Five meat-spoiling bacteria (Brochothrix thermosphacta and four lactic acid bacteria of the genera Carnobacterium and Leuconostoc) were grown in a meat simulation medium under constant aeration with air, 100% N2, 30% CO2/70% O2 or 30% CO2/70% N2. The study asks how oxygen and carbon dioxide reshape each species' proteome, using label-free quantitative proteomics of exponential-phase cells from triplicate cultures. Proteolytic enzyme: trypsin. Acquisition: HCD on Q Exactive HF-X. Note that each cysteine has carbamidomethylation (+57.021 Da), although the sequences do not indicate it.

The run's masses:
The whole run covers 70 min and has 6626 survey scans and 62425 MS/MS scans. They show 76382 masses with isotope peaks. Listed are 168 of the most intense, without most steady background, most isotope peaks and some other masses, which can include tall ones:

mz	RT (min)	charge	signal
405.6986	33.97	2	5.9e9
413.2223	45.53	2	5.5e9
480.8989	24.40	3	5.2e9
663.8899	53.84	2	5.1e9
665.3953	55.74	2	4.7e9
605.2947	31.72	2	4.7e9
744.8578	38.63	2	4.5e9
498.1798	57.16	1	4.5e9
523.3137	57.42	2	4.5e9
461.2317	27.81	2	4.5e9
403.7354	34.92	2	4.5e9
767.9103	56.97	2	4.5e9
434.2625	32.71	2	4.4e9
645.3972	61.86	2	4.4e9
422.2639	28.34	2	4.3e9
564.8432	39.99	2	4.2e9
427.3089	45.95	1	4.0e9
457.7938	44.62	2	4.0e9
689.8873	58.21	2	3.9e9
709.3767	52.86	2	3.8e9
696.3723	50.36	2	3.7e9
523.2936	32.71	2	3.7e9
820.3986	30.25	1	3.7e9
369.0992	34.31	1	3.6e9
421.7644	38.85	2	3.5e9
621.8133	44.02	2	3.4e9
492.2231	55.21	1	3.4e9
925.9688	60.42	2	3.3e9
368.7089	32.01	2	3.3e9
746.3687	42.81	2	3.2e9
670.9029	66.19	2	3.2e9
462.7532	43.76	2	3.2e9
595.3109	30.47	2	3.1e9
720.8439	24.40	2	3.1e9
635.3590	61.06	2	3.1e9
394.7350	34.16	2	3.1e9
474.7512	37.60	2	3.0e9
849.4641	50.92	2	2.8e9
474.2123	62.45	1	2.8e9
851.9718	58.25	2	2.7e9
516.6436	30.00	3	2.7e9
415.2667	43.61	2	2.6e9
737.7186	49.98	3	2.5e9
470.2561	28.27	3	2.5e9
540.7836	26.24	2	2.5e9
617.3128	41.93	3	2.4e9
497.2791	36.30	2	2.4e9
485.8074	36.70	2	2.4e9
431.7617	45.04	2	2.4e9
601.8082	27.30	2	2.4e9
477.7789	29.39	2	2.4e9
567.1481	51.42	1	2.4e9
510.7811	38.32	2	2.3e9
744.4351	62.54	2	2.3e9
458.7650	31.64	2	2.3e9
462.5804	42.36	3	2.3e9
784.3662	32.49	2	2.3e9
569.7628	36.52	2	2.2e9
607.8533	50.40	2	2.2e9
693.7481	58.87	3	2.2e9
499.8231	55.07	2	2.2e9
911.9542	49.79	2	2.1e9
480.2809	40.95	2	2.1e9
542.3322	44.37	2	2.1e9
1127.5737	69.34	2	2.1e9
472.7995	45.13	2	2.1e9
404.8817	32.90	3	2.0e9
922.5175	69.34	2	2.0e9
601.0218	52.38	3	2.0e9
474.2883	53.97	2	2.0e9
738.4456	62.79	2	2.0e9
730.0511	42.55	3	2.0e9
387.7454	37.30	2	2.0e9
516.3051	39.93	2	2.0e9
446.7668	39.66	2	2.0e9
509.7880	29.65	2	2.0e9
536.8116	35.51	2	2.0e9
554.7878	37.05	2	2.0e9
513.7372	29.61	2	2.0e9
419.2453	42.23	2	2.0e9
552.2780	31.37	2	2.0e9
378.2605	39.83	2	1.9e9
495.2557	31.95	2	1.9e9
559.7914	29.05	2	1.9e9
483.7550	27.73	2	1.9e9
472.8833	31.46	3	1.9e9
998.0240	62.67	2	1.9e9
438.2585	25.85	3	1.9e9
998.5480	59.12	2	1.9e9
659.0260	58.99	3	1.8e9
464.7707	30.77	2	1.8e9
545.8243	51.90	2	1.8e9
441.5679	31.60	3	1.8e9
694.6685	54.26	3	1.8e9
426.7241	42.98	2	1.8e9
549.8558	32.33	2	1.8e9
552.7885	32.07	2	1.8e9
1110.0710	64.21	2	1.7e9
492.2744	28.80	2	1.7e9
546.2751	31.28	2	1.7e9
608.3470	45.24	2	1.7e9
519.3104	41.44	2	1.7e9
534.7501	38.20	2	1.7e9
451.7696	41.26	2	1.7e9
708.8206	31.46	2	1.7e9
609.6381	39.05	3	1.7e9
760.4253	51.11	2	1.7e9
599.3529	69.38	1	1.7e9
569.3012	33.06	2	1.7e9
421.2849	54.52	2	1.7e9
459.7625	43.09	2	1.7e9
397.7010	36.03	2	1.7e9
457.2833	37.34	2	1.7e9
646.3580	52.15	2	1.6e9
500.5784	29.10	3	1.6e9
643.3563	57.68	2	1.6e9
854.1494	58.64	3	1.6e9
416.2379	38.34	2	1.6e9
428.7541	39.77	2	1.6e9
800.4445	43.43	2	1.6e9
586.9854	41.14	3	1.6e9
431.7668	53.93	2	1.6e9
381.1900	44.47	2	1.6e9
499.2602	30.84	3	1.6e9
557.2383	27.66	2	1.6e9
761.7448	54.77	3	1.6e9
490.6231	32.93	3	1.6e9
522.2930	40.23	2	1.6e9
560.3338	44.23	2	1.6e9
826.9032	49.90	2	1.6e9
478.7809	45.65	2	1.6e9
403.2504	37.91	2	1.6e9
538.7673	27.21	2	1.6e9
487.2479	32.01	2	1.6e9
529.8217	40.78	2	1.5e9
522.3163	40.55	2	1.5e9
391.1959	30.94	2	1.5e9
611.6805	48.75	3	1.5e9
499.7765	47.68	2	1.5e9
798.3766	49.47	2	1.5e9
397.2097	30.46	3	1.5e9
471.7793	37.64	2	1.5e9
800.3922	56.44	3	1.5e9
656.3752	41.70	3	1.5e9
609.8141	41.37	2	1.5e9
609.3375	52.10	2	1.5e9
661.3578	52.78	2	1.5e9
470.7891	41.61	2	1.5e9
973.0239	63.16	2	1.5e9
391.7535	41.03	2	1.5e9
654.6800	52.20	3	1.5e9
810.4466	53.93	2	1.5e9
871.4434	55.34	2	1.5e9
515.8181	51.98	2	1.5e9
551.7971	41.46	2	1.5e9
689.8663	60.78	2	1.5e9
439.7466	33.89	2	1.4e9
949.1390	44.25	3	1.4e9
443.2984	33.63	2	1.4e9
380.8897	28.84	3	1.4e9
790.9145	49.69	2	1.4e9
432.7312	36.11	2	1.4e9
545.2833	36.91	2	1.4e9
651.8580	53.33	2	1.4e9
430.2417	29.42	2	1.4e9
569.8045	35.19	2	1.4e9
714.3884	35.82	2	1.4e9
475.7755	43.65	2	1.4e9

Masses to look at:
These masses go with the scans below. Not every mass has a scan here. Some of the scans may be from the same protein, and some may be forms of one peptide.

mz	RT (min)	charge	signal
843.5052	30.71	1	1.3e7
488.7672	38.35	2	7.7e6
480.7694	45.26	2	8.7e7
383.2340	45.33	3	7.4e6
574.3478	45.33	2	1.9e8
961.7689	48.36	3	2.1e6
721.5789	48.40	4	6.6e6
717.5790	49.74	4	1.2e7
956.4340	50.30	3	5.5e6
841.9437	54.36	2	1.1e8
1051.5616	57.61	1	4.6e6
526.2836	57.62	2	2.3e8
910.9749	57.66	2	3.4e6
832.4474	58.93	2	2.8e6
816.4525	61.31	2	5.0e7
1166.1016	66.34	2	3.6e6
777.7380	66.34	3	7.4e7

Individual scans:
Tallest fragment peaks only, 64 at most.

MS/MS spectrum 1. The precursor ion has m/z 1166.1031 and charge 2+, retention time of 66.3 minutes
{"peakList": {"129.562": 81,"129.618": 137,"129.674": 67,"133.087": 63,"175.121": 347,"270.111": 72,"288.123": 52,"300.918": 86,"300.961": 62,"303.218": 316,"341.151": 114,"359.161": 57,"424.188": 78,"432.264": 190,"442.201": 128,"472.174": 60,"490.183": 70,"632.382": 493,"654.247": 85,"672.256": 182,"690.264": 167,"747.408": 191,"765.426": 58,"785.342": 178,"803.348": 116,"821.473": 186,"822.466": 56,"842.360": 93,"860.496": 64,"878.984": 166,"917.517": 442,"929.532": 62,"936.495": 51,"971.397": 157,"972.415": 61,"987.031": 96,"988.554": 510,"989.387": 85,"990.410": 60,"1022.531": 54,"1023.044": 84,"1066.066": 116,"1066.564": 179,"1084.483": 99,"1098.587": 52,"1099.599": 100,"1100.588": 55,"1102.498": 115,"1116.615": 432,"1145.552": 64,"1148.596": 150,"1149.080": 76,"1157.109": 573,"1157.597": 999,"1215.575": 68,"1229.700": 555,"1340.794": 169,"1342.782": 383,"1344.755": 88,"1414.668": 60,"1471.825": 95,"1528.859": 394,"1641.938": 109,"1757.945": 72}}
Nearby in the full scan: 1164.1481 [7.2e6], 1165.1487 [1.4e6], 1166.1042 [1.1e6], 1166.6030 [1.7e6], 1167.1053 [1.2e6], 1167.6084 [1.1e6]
Peak annotations:
| m/z | ion |
|---|---|
| 175.121 | y_1+ |
| 303.218 | y_2+ |
| 432.264 | y_3+ |
| 632.382 | y_5+ |
| 747.408 | y_6+ |
| 860.496 | y_7+ |
| 917.517 | y_8+ |
| 988.554 | y_9+ |
| 1116.615 | y_10+ |
| 1229.700 | y_11+ |
| 1342.782 | y_12+ |
| 1471.825 | y_13+ |
| 1528.859 | y_14+ |
| 1641.938 | y_15+ |
| 821.473 | y_15++ |
| 878.984 | y_16++ |
| 936.495 | y_17++ |
| 987.031 | y_18++ |
| 1022.531 | y_19++ |
| 1066.066 | y_20++ |
| 288.123 | b_3+ |
| 359.161 | b_4+ |
| 690.264 | b_7+ |
| 803.348 | b_8+ |
| 1102.498 | b_11+ |
| 1215.575 | b_12+ |
| 1414.668 | b_14+ |
| 1098.587 | y_10-H2O+ |
| 1099.599 | y_10-NH3+ |
| 270.111 | b_3-H2O+ |
| 341.151 | b_4-H2O+ |
| 442.201 | b_5-H2O+ |
| 672.256 | b_7-H2O+ |
| 785.342 | b_8-H2O+ |
| 842.360 | b_9-H2O+ |
| 971.397 | b_10-H2O+ |
| 1084.483 | b_11-H2O+ |
| 1157.109 | prec-H2O++ |
| 1157.597 | prec-NH3++ |
| 1066.564 | y_20++ isotope |
Hits:
1. EASATDDLGEILQAGLDSIEKR	0.99

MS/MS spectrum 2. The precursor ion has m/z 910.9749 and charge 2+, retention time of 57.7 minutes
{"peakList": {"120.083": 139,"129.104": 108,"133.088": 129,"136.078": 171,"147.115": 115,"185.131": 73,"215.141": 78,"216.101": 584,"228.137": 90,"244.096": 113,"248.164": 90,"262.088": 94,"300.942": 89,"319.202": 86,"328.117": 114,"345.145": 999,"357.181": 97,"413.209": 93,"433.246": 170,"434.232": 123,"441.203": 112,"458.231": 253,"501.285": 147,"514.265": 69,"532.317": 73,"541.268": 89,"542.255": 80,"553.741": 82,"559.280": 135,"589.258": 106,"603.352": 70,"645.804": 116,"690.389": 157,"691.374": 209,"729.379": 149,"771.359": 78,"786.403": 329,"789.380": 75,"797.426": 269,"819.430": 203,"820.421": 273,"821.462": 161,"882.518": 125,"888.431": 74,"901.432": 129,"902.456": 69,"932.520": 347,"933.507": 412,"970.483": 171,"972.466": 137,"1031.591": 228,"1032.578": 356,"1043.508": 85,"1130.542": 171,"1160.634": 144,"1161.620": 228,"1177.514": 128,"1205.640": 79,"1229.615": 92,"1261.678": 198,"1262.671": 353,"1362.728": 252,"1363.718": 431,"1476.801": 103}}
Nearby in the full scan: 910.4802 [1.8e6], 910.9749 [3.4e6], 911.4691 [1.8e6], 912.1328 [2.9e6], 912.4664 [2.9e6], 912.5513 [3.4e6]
Peak annotations: -
Hits: unassigned

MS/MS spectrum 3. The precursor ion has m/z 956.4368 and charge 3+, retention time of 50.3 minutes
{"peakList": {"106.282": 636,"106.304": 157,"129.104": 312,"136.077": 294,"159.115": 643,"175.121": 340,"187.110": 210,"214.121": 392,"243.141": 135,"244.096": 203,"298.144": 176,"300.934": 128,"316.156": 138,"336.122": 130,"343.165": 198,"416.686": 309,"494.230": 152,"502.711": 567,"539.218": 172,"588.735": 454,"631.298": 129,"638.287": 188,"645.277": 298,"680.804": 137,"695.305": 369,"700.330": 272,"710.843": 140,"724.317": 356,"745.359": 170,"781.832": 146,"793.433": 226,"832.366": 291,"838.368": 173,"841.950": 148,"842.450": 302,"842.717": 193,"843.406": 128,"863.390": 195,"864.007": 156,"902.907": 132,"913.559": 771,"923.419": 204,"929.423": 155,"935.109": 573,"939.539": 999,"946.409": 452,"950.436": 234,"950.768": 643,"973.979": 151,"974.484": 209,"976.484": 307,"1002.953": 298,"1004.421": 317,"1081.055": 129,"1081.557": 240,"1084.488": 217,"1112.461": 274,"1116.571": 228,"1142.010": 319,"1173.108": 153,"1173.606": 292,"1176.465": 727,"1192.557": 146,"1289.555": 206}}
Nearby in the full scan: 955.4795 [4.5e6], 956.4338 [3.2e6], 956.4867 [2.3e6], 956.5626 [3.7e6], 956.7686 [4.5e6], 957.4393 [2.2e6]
Peak annotations:
| m/z | ion |
|---|---|
| 175.121 | y_1+ |
| 638.287 | y_5+ |
| 695.305 | y_6+ |
| 832.366 | y_7+ |
| 416.686 | y_7++ |
| 1004.421 | y_9+ |
| 502.711 | y_9++ |
| 1176.465 | y_11+ |
| 588.735 | y_11++ |
| 1289.555 | y_12+ |
| 645.277 | y_12++ |
| 680.804 | y_13++ |
| 724.317 | y_14++ |
| 781.832 | y_15++ |
| 838.368 | y_16++ |
| 946.409 | y_18++ |
| 1002.953 | y_19++ |
| 1084.488 | y_20++ |
| 1142.010 | y_21++ |
| 214.121 | b_2+ |
| 343.165 | b_3+ |
| 700.330 | b_6+ |
| 863.390 | b_7+ |
| 976.484 | b_8+ |
| 1192.557 | b_10+ |
| 710.843 | b_12++ |
| 1112.461 | y_11-CH4SO+ |
| 745.359 | b_13-H2O++ |
| 950.436 | prec-H2O+++ |
| 950.768 | prec-NH3+++ |
| 244.096 | int(NE) |
| 298.144 | int(LDS-H2O) |
| 316.156 | int(LDS) |
| 136.077 | imm(Y) |
Hits:
1. VNENKDYLSELDSAIGDGDHGMNM(+15.99)AR	0.70
2. VNENKDYLSELDSAIGDGDHGM(+15.99)NMAR	0.30
The doubt is over which residue is modified.

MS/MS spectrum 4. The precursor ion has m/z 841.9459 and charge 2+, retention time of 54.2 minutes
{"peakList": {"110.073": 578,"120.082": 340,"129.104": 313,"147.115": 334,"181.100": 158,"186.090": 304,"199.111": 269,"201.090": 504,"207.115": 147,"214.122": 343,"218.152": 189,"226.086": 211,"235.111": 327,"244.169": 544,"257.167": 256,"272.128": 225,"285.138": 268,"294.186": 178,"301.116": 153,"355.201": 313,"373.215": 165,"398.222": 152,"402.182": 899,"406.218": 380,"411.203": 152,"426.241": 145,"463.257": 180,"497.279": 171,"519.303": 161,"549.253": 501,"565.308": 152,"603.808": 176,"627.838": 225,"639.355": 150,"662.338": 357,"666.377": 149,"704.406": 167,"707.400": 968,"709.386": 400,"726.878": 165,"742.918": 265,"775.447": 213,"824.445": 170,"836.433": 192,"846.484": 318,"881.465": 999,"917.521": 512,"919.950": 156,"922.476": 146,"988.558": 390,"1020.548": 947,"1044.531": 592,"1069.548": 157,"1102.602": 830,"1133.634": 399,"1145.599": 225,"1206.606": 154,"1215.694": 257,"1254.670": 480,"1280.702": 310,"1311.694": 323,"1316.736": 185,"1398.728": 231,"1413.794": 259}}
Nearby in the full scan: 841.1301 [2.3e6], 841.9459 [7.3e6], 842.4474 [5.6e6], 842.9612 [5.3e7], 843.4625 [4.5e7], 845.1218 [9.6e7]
Peak annotations:
| m/z | ion |
|---|---|
| 147.115 | y_1+ |
| 218.152 | y_2+ |
| 406.218 | y_4+ |
| 519.303 | y_5+ |
| 666.377 | y_6+ |
| 824.445 | y_8+ |
| 881.465 | y_9+ |
| 1044.531 | y_10+ |
| 1254.670 | y_12+ |
| 627.838 | y_12++ |
| 1311.694 | y_13+ |
| 1398.728 | y_14+ |
| 214.122 | b_3+ |
| 639.355 | b_8+ |
| 726.878 | y_15-NH3++ |
| 411.203 | b_6-H2O+ |
| 129.104 | a_2+ |
| 186.090 | int(GGA) |
| 355.201 | int(SGPL) |
| 120.082 | imm(F) |
Hits:
1. VGGASGPLYGSAFIGMAK	0.99

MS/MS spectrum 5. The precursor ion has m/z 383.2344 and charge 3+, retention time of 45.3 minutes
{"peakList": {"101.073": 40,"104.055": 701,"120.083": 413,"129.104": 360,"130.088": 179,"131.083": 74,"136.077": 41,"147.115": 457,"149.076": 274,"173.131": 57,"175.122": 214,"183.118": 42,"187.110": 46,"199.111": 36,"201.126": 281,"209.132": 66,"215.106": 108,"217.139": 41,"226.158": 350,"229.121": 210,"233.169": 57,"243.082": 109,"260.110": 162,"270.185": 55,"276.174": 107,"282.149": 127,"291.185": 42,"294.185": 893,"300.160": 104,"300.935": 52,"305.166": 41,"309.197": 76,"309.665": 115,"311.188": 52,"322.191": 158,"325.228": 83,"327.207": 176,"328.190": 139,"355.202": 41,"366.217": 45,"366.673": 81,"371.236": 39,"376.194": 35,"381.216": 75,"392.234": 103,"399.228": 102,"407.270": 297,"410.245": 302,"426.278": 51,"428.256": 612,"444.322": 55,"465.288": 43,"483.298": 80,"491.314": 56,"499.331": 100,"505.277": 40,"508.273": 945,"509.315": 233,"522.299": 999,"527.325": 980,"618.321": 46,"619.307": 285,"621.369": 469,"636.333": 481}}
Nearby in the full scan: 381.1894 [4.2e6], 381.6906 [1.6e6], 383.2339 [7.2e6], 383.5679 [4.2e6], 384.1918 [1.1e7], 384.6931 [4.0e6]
Peak annotations:
| m/z | ion |
|---|---|
| 147.115 | y_1+ |
| 294.185 | y_2+ |
| 407.270 | y_3+ |
| 522.299 | y_4+ |
| 621.369 | y_5+ |
| 311.188 | y_5++ |
| 226.158 | b_2+ |
| 327.207 | b_3+ |
| 428.256 | b_4+ |
| 527.325 | b_5+ |
| 129.104 | y_1-H2O+ |
| 130.088 | y_1-NH3+ |
| 276.174 | y_2-H2O+ |
| 505.277 | y_4-NH3+ |
| 209.132 | b_2-NH3+ |
| 309.197 | b_3-H2O+ |
| 410.245 | b_4-H2O+ |
| 509.315 | b_5-H2O+ |
| 499.331 | a_5+ |
| 173.131 | int(TV-CO) |
| 187.110 | int(VD-CO) |
| 199.111 | int(PT) |
| 201.126 | int(TV) |
| 215.106 | int(VD) |
| 229.121 | int(DI) |
| 282.149 | int(PTT-H2O) |
| 300.160 | int(PTT) |
| 328.190 | int(VDI) |
| 376.194 | int(DIF) |
| 399.228 | int(PTTV) |
| 120.083 | imm(F) |
Hits:
1. KPTTVVDIFK	0.99

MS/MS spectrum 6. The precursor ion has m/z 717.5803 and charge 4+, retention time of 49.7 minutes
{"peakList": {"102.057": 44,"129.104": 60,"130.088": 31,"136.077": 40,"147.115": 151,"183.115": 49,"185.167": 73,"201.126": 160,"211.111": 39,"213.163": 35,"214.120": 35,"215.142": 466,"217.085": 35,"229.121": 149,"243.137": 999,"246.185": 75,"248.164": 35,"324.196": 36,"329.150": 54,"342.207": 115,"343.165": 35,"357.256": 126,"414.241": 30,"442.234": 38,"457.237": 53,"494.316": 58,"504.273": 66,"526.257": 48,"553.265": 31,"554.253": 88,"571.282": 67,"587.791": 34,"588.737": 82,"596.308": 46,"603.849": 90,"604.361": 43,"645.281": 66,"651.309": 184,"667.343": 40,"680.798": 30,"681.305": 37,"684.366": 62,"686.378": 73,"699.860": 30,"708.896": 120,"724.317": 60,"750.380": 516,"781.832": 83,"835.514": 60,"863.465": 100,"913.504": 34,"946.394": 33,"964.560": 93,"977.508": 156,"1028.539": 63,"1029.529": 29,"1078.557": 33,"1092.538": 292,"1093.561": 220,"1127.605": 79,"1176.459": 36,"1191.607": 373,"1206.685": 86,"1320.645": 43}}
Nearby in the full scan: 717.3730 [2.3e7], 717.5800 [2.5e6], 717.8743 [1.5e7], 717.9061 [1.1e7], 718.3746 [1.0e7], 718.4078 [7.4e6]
Peak annotations:
| m/z | ion |
|---|---|
| 1176.459 | y_11+ |
| 588.737 | y_11++ |
| 645.281 | y_12++ |
| 680.798 | y_13++ |
| 724.317 | y_14++ |
| 781.832 | y_15++ |
| 946.394 | y_18++ |
| 214.120 | b_2+ |
| 343.165 | b_3+ |
| 102.057 | imm(E) |
| 136.077 | imm(Y) |
| 681.305 | y_13++ isotope |
Hits:
1. VNENKDYLSELDSAIGDGDHGM(+15.99)NMAR	0.50
2. VNENKDYLSELDSAIGDGDHGMNM(+15.99)AR	0.40
The doubt is over which residue is modified.
Likely interfering peptide: IEVDNIVM(+15.99)EEVK, charge 2, m/z 717.37; its peaks: y_1+ 147.115, b_2+ 243.137, y_2+ 246.185, b_3+ 342.207, b_4+ 457.237, y_4+ 504.273, b_5+ 571.282, y_5+ 651.309, b_6+ 684.366, y_6+ 750.380, y_7+ 863.465, y_8+ 977.508, y_9+ 1092.538, y_10+ 1191.607, y_11+ 1320.645

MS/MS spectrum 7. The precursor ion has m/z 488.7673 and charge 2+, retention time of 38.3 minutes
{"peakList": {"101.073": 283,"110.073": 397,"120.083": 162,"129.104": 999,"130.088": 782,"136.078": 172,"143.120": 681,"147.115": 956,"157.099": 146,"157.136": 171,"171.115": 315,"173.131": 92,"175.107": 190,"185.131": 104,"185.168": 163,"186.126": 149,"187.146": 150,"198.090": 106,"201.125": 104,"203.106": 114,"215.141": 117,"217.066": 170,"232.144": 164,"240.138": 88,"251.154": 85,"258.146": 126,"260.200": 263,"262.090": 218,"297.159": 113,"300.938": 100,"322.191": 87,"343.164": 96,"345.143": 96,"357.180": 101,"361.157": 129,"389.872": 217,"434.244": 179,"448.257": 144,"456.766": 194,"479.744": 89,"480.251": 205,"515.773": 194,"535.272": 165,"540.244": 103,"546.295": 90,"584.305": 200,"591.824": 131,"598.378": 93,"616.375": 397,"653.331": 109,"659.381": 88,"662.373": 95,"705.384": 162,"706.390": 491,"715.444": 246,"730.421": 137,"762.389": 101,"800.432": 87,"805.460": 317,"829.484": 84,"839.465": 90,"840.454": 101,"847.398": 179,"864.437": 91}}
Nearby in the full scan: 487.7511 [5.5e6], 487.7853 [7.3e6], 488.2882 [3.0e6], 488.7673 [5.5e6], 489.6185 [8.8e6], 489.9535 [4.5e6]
Peak annotations:
| m/z | ion |
|---|---|
| 147.115 | y_1+ |
| 260.200 | y_2+ |
| 616.375 | y_5+ |
| 715.444 | y_6+ |
| 829.484 | y_7+ |
| 262.090 | b_2+ |
| 361.157 | b_3+ |
| 129.104 | y_1-H2O+ |
| 130.088 | y_1-NH3+ |
| 198.090 | b_2-CH4SO+ |
| 297.159 | b_3-CH4SO+ |
| 540.244 | b_5-CH4SO+ |
| 653.331 | b_6-CH4SO+ |
| 456.766 | prec-CH4SO++ |
| 480.251 | prec-NH3++ |
| 343.164 | int(NVE) |
| 357.180 | int(ENI) |
Hits:
1. M(+15.99)NVENIIK	0.99

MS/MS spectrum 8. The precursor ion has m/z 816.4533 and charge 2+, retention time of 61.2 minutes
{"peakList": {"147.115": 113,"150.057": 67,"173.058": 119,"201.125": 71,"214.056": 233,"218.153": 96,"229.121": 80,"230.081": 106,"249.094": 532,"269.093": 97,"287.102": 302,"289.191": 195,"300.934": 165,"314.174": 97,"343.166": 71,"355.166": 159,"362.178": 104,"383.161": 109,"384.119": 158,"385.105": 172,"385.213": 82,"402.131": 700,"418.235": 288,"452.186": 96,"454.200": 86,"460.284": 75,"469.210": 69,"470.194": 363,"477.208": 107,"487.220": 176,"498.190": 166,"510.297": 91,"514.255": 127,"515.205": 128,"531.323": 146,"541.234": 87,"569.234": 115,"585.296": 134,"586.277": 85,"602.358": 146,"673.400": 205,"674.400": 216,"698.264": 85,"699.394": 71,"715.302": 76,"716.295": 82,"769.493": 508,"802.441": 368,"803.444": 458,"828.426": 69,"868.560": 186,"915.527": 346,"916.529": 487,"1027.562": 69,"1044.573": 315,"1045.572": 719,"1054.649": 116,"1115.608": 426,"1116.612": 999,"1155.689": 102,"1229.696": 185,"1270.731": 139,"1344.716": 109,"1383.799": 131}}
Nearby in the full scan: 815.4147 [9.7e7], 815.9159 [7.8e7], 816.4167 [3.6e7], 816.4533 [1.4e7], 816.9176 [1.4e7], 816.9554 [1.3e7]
Peak annotations:
| m/z | ion |
|---|---|
| 147.115 | y_1+ |
| 460.284 | y_4+ |
| 769.493 | y_7+ |
| 868.560 | y_8+ |
| 1054.649 | y_9+ |
| 1155.689 | y_10+ |
| 1270.731 | y_11+ |
| 1383.799 | y_12+ |
| 249.094 | b_2+ |
| 362.178 | b_3+ |
| 477.208 | b_4+ |
| 514.255 | b_5-CH4SO+ |
Hits:
1. TM(+15.99)IDTWVPVIEAIK	0.98

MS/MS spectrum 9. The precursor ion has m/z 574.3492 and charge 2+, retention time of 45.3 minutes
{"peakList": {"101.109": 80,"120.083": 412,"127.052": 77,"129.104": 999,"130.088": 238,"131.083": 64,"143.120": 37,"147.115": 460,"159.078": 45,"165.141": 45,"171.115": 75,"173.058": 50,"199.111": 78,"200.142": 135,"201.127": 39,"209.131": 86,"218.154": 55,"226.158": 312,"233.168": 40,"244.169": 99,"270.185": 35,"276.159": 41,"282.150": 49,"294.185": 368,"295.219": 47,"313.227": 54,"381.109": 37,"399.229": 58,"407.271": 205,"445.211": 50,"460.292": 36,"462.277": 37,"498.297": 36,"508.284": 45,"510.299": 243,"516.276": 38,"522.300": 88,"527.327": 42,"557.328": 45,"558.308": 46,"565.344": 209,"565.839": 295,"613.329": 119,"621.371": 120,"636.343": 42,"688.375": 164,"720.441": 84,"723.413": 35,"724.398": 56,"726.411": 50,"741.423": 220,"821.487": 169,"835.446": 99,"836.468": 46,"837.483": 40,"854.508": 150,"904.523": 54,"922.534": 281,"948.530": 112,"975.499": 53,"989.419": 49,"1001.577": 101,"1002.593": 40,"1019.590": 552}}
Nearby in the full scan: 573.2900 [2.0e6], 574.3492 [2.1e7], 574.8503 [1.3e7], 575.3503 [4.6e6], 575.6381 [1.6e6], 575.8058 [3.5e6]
The same neutral mass as scan 5, at another charge and at about the same time. Shared peaks include scan 5's b_2+, b_5+, y_1+, y_2+, y_3+, y_4+ and y_5+.
Peak annotations:
| m/z | ion |
|---|---|
| 147.115 | y_1+ |
| 294.185 | y_2+ |
| 407.271 | y_3+ |
| 522.300 | y_4+ |
| 621.371 | y_5+ |
| 720.441 | y_6+ |
| 821.487 | y_7+ |
| 922.534 | y_8+ |
| 1019.590 | y_9+ |
| 510.299 | y_9++ |
| 226.158 | b_2+ |
| 527.327 | b_5+ |
| 741.423 | b_7+ |
| 854.508 | b_8+ |
| 1001.577 | b_9+ |
| 129.104 | y_1-H2O+ |
| 130.088 | y_1-NH3+ |
| 904.523 | y_8-H2O+ |
| 209.131 | b_2-NH3+ |
| 723.413 | b_7-H2O+ |
| 724.398 | b_7-NH3+ |
| 837.483 | b_8-NH3+ |
| 101.109 | a_1+ |
| 565.344 | prec-H2O++ |
| 565.839 | prec-NH3++ |
| 171.115 | int(PT-CO) |
| 199.111 | int(PT) |
| 201.127 | int(TV) |
| 399.229 | int(PTTV) |
| 498.297 | int(PTTVV) |
| 613.329 | int(PTTVVD) |
| 120.083 | imm(F) |
Hits:
1. KPTTVVDIFK	0.99

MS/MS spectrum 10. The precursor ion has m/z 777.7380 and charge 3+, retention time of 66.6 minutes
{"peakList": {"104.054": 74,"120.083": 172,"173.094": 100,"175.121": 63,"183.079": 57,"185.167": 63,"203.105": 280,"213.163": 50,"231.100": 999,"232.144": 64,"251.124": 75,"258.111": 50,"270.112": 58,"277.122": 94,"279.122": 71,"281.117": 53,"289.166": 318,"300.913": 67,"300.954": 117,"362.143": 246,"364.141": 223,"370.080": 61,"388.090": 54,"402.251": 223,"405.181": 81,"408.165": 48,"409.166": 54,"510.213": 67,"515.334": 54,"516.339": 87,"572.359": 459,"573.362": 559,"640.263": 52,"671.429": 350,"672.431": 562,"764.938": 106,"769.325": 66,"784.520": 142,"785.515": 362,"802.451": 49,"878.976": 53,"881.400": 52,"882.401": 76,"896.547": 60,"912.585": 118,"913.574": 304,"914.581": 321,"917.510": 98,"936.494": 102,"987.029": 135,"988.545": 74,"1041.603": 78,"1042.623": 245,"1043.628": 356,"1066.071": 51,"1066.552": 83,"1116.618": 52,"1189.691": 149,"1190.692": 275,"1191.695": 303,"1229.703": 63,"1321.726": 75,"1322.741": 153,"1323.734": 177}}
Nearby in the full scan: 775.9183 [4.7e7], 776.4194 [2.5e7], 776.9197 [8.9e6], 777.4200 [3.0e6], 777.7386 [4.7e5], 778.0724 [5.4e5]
The same neutral mass as scan 1, in a different charge state and at about the same time. Recurring here: that scan's y_8+, y_9+, y_10+, y_11+, y_16++, y_17++, y_18++ and y_20++.
Peak annotations:
| m/z | ion |
|---|---|
| 175.121 | y_1+ |
| 917.510 | y_8+ |
| 988.545 | y_9+ |
| 1116.618 | y_10+ |
| 1229.703 | y_11+ |
| 764.938 | y_14++ |
| 878.976 | y_16++ |
| 936.494 | y_17++ |
| 987.029 | y_18++ |
| 1066.071 | y_20++ |
| 183.079 | b_2-H2O+ |
| 270.112 | b_3-H2O+ |
| 173.094 | a_2+ |
Hits:
1. EASATDDLGEILQAGLDSIEKR	0.90

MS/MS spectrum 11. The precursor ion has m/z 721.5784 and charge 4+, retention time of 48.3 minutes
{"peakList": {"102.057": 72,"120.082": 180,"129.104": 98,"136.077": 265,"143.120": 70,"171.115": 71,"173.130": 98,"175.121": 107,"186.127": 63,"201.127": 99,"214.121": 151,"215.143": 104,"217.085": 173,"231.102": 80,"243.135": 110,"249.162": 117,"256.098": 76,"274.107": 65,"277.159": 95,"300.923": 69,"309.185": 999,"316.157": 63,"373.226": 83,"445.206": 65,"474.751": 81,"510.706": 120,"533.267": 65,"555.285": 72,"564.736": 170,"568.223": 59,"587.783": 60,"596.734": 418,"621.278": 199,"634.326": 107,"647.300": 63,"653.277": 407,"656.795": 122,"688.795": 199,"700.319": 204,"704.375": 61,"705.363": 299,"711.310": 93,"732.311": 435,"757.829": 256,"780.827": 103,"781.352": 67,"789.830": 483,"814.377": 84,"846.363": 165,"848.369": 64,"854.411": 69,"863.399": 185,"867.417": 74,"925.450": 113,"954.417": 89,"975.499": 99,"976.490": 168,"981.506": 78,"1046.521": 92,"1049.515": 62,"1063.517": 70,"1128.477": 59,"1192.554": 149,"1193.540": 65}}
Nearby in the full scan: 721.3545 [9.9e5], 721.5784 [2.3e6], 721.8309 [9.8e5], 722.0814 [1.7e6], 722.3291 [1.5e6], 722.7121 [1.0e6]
Peak annotations:
| m/z | ion |
|---|---|
| 175.121 | y_1+ |
| 848.369 | y_7+ |
| 510.706 | y_9++ |
| 568.223 | y_10++ |
| 596.734 | y_11++ |
| 653.277 | y_12++ |
| 688.795 | y_13++ |
| 732.311 | y_14++ |
| 789.830 | y_15++ |
| 846.363 | y_16++ |
| 954.417 | y_18++ |
| 214.121 | b_2+ |
| 863.399 | b_7+ |
| 976.490 | b_8+ |
| 1063.517 | b_9+ |
| 1192.554 | b_10+ |
| 647.300 | y_6-CH4SO+ |
| 564.736 | y_11-CH4SO++ |
| 621.278 | y_12-CH4SO++ |
| 656.795 | y_13-CH4SO++ |
| 757.829 | y_15-CH4SO++ |
| 780.827 | y_15-H2O++ |
| 587.783 | b_10-H2O++ |
| 186.127 | a_2+ |
| 143.120 | int(IG-CO) |
| 171.115 | int(IG) |
| 173.130 | int(LS-CO) |
| 201.127 | int(LS) |
| 215.143 | int(EL-CO) |
| 217.085 | int(SE) |
| 243.135 | int(EL) |
| 249.162 | int(YL-CO) |
| 256.098 | int(DSA-H2O) |
| 274.107 | int(DSA) |
| 277.159 | int(YL) |
| 316.157 | int(LDS) |
| 102.057 | imm(E) |
| 136.077 | imm(Y) |
Hits:
1. VNENKDYLSELDSAIGDGDHGM(+15.99)NM(+15.99)AR	0.99

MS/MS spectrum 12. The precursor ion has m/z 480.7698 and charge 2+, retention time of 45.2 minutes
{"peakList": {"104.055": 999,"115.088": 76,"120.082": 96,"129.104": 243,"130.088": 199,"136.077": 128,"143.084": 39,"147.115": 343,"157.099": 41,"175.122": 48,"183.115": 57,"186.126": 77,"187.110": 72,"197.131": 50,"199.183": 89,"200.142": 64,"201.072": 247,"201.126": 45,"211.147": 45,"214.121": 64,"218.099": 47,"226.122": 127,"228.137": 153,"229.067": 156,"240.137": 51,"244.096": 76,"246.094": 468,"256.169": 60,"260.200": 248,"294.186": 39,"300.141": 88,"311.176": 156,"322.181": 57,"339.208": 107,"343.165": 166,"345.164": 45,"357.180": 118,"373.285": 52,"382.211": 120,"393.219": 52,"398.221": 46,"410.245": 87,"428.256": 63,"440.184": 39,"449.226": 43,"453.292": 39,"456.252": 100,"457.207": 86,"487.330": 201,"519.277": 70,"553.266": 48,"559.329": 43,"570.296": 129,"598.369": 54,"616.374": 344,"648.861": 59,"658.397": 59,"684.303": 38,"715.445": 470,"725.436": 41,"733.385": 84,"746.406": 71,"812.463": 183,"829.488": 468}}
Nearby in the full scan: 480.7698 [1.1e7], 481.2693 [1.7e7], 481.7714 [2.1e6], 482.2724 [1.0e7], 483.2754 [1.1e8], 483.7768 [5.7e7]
Relative to scan 7, the neutral mass is about 16.00 Da lighter. Recurring here: scan 7's y_1+, y_2+, y_5+, y_6+ and y_7+. Moved by the same mass: that scan's b_2+ to 246.094, b_3+ to 345.164.
Peak annotations:
| m/z | ion |
|---|---|
| 147.115 | y_1+ |
| 260.200 | y_2+ |
| 373.285 | y_3+ |
| 487.330 | y_4+ |
| 616.374 | y_5+ |
| 715.445 | y_6+ |
| 829.488 | y_7+ |
| 246.094 | b_2+ |
| 345.164 | b_3+ |
| 129.104 | y_1-H2O+ |
| 130.088 | y_1-NH3+ |
| 598.369 | y_5-H2O+ |
| 812.463 | y_7-NH3+ |
| 229.067 | b_2-NH3+ |
| 218.099 | a_2+ |
| 186.126 | int(NV-CO) |
| 200.142 | int(NI-CO) |
| 214.121 | int(NV) |
| 228.137 | int(NI) |
| 244.096 | int(EN) |
| 343.165 | int(NVE) |
| 357.180 | int(ENI) |
| 456.252 | int(VENI) |
| 457.207 | int(NVEN) |
| 104.055 | imm(M) |
Hits:
1. MNVENIIK	0.99

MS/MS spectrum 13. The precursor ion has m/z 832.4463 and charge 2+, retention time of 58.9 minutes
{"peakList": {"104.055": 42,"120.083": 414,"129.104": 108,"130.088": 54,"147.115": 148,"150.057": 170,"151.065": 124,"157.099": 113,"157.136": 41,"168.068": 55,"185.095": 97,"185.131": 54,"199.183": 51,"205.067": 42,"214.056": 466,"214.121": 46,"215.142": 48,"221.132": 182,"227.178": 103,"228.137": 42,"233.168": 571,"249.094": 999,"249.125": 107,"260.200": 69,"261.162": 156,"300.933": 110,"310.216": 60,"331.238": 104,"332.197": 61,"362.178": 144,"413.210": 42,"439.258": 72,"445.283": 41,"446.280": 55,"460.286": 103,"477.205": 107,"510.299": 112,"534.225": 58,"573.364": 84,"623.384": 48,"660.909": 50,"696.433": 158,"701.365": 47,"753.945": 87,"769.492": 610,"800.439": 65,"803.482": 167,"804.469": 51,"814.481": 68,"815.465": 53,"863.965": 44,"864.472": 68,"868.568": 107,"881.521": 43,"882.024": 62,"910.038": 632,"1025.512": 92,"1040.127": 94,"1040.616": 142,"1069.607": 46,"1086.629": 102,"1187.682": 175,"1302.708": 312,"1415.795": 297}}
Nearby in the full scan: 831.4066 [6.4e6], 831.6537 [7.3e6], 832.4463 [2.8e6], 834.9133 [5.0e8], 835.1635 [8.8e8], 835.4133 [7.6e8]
Relative to scan 8, the neutral mass is about 31.99 Da heavier. The peaks in common include scan 8's b_2+, b_3+, b_4+, y_1+, y_4+, y_7+ and y_8+. Moved by the same mass: that scan's y_9+ to 1086.629, y_10+ to 1187.682, y_11+ to 1302.708, y_12+ to 1415.795.
Peak annotations:
| m/z | ion |
|---|---|
| 147.115 | y_1+ |
| 260.200 | y_2+ |
| 331.238 | y_3+ |
| 460.286 | y_4+ |
| 573.364 | y_5+ |
| 769.492 | y_7+ |
| 868.568 | y_8+ |
| 1086.629 | y_9+ |
| 1187.682 | y_10+ |
| 1302.708 | y_11+ |
| 1415.795 | y_12+ |
| 249.094 | b_2+ |
| 362.178 | b_3+ |
| 477.205 | b_4+ |
| 129.104 | y_1-H2O+ |
| 130.088 | y_1-NH3+ |
| 1069.607 | y_9-NH3+ |
| 185.095 | b_2-CH4SO+ |
| 413.210 | b_4-CH4SO+ |
| 800.439 | prec-CH4SO++ |
| 310.216 | int(PVI) |
| 439.258 | int(PVIE) |
| 510.299 | int(PVIEA) |
| 534.225 | int(DTW(+31.99)V) |
| 623.384 | int(PVIEAI) |
| 104.055 | imm(M) |
Hits:
1. TM(+15.99)IDTW(+31.99)VPVIEAIK	0.90

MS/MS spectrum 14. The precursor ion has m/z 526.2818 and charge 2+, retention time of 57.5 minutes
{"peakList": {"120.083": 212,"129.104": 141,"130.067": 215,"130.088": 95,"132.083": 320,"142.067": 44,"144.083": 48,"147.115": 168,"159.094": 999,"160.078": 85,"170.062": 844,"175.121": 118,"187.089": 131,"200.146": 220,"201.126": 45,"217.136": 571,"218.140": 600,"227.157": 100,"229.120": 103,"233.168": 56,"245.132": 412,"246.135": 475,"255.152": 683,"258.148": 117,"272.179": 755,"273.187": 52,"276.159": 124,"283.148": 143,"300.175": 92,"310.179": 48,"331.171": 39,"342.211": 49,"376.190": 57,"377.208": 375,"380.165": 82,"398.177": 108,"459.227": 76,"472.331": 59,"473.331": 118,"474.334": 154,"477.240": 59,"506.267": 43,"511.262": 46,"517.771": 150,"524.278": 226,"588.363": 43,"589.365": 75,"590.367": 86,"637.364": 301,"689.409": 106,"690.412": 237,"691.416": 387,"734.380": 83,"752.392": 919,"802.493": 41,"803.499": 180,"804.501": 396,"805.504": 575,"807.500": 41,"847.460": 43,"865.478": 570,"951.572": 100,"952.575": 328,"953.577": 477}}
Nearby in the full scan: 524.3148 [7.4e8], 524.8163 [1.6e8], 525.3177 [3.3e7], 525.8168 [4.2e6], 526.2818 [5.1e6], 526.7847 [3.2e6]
Peak annotations:
| m/z | ion |
|---|---|
| 147.115 | y_1+ |
| 276.159 | y_2+ |
| 377.208 | y_3+ |
| 524.278 | y_4+ |
| 637.364 | y_5+ |
| 752.392 | y_6+ |
| 865.478 | y_7+ |
| 300.175 | b_2+ |
| 129.104 | y_1-H2O+ |
| 130.088 | y_1-NH3+ |
| 258.148 | y_2-H2O+ |
| 506.267 | y_4-H2O+ |
| 310.179 | y_5-H2O++ |
| 734.380 | y_6-H2O+ |
| 847.460 | y_7-H2O+ |
| 272.179 | a_2+ |
| 517.771 | prec-NH3++ |
| 376.190 | int(DLF) |
| 477.240 | int(DLFT) |
| 120.083 | imm(F) |
| 159.094 | imm(W) |
Hits:
1. WLDLFTEK	0.99

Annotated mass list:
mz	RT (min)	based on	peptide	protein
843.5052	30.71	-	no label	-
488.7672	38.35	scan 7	M(+15.99)NVENIIK	dhaL
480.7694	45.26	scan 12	MNVENIIK	dhaL
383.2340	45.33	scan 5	KPTTVVDIFK	dhaL
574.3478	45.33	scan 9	KPTTVVDIFK	dhaL
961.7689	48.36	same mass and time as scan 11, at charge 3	VNENKDYLSELDSAIGDGDHGM(+15.99)NM(+15.99)AR	dhaL
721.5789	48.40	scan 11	VNENKDYLSELDSAIGDGDHGM(+15.99)NM(+15.99)AR	dhaL
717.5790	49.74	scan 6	VNENKDYLSELDSAIGDGDHGM(+15.99)NMAR (site uncertain)	dhaL
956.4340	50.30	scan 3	VNENKDYLSELDSAIGDGDHGMNM(+15.99)AR (site uncertain)	dhaL
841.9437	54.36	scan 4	VGGASGPLYGSAFIGMAK	dhaL
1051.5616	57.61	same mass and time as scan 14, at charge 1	WLDLFTEK	dhaL
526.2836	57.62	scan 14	WLDLFTEK	dhaL
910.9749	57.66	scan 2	no label	-
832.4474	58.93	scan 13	TM(+15.99)IDTW(+31.99)VPVIEAIK	dhaL
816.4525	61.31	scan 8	TM(+15.99)IDTWVPVIEAIK	dhaL
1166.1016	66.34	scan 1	EASATDDLGEILQAGLDSIEKR	dhaL
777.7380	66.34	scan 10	EASATDDLGEILQAGLDSIEKR	dhaL

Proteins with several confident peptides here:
- Scans 1, 3, 4, 5, 6, 7, 8, 9, 10, 11, 12, 13 and 14: 7 peptides of phosphoenolpyruvate--glycerone phosphotransferase (dhaL, A0AAW9K7H3). These scans cover residues 1-42, 55-64, 74-113 and 122-135 of its 194 residues.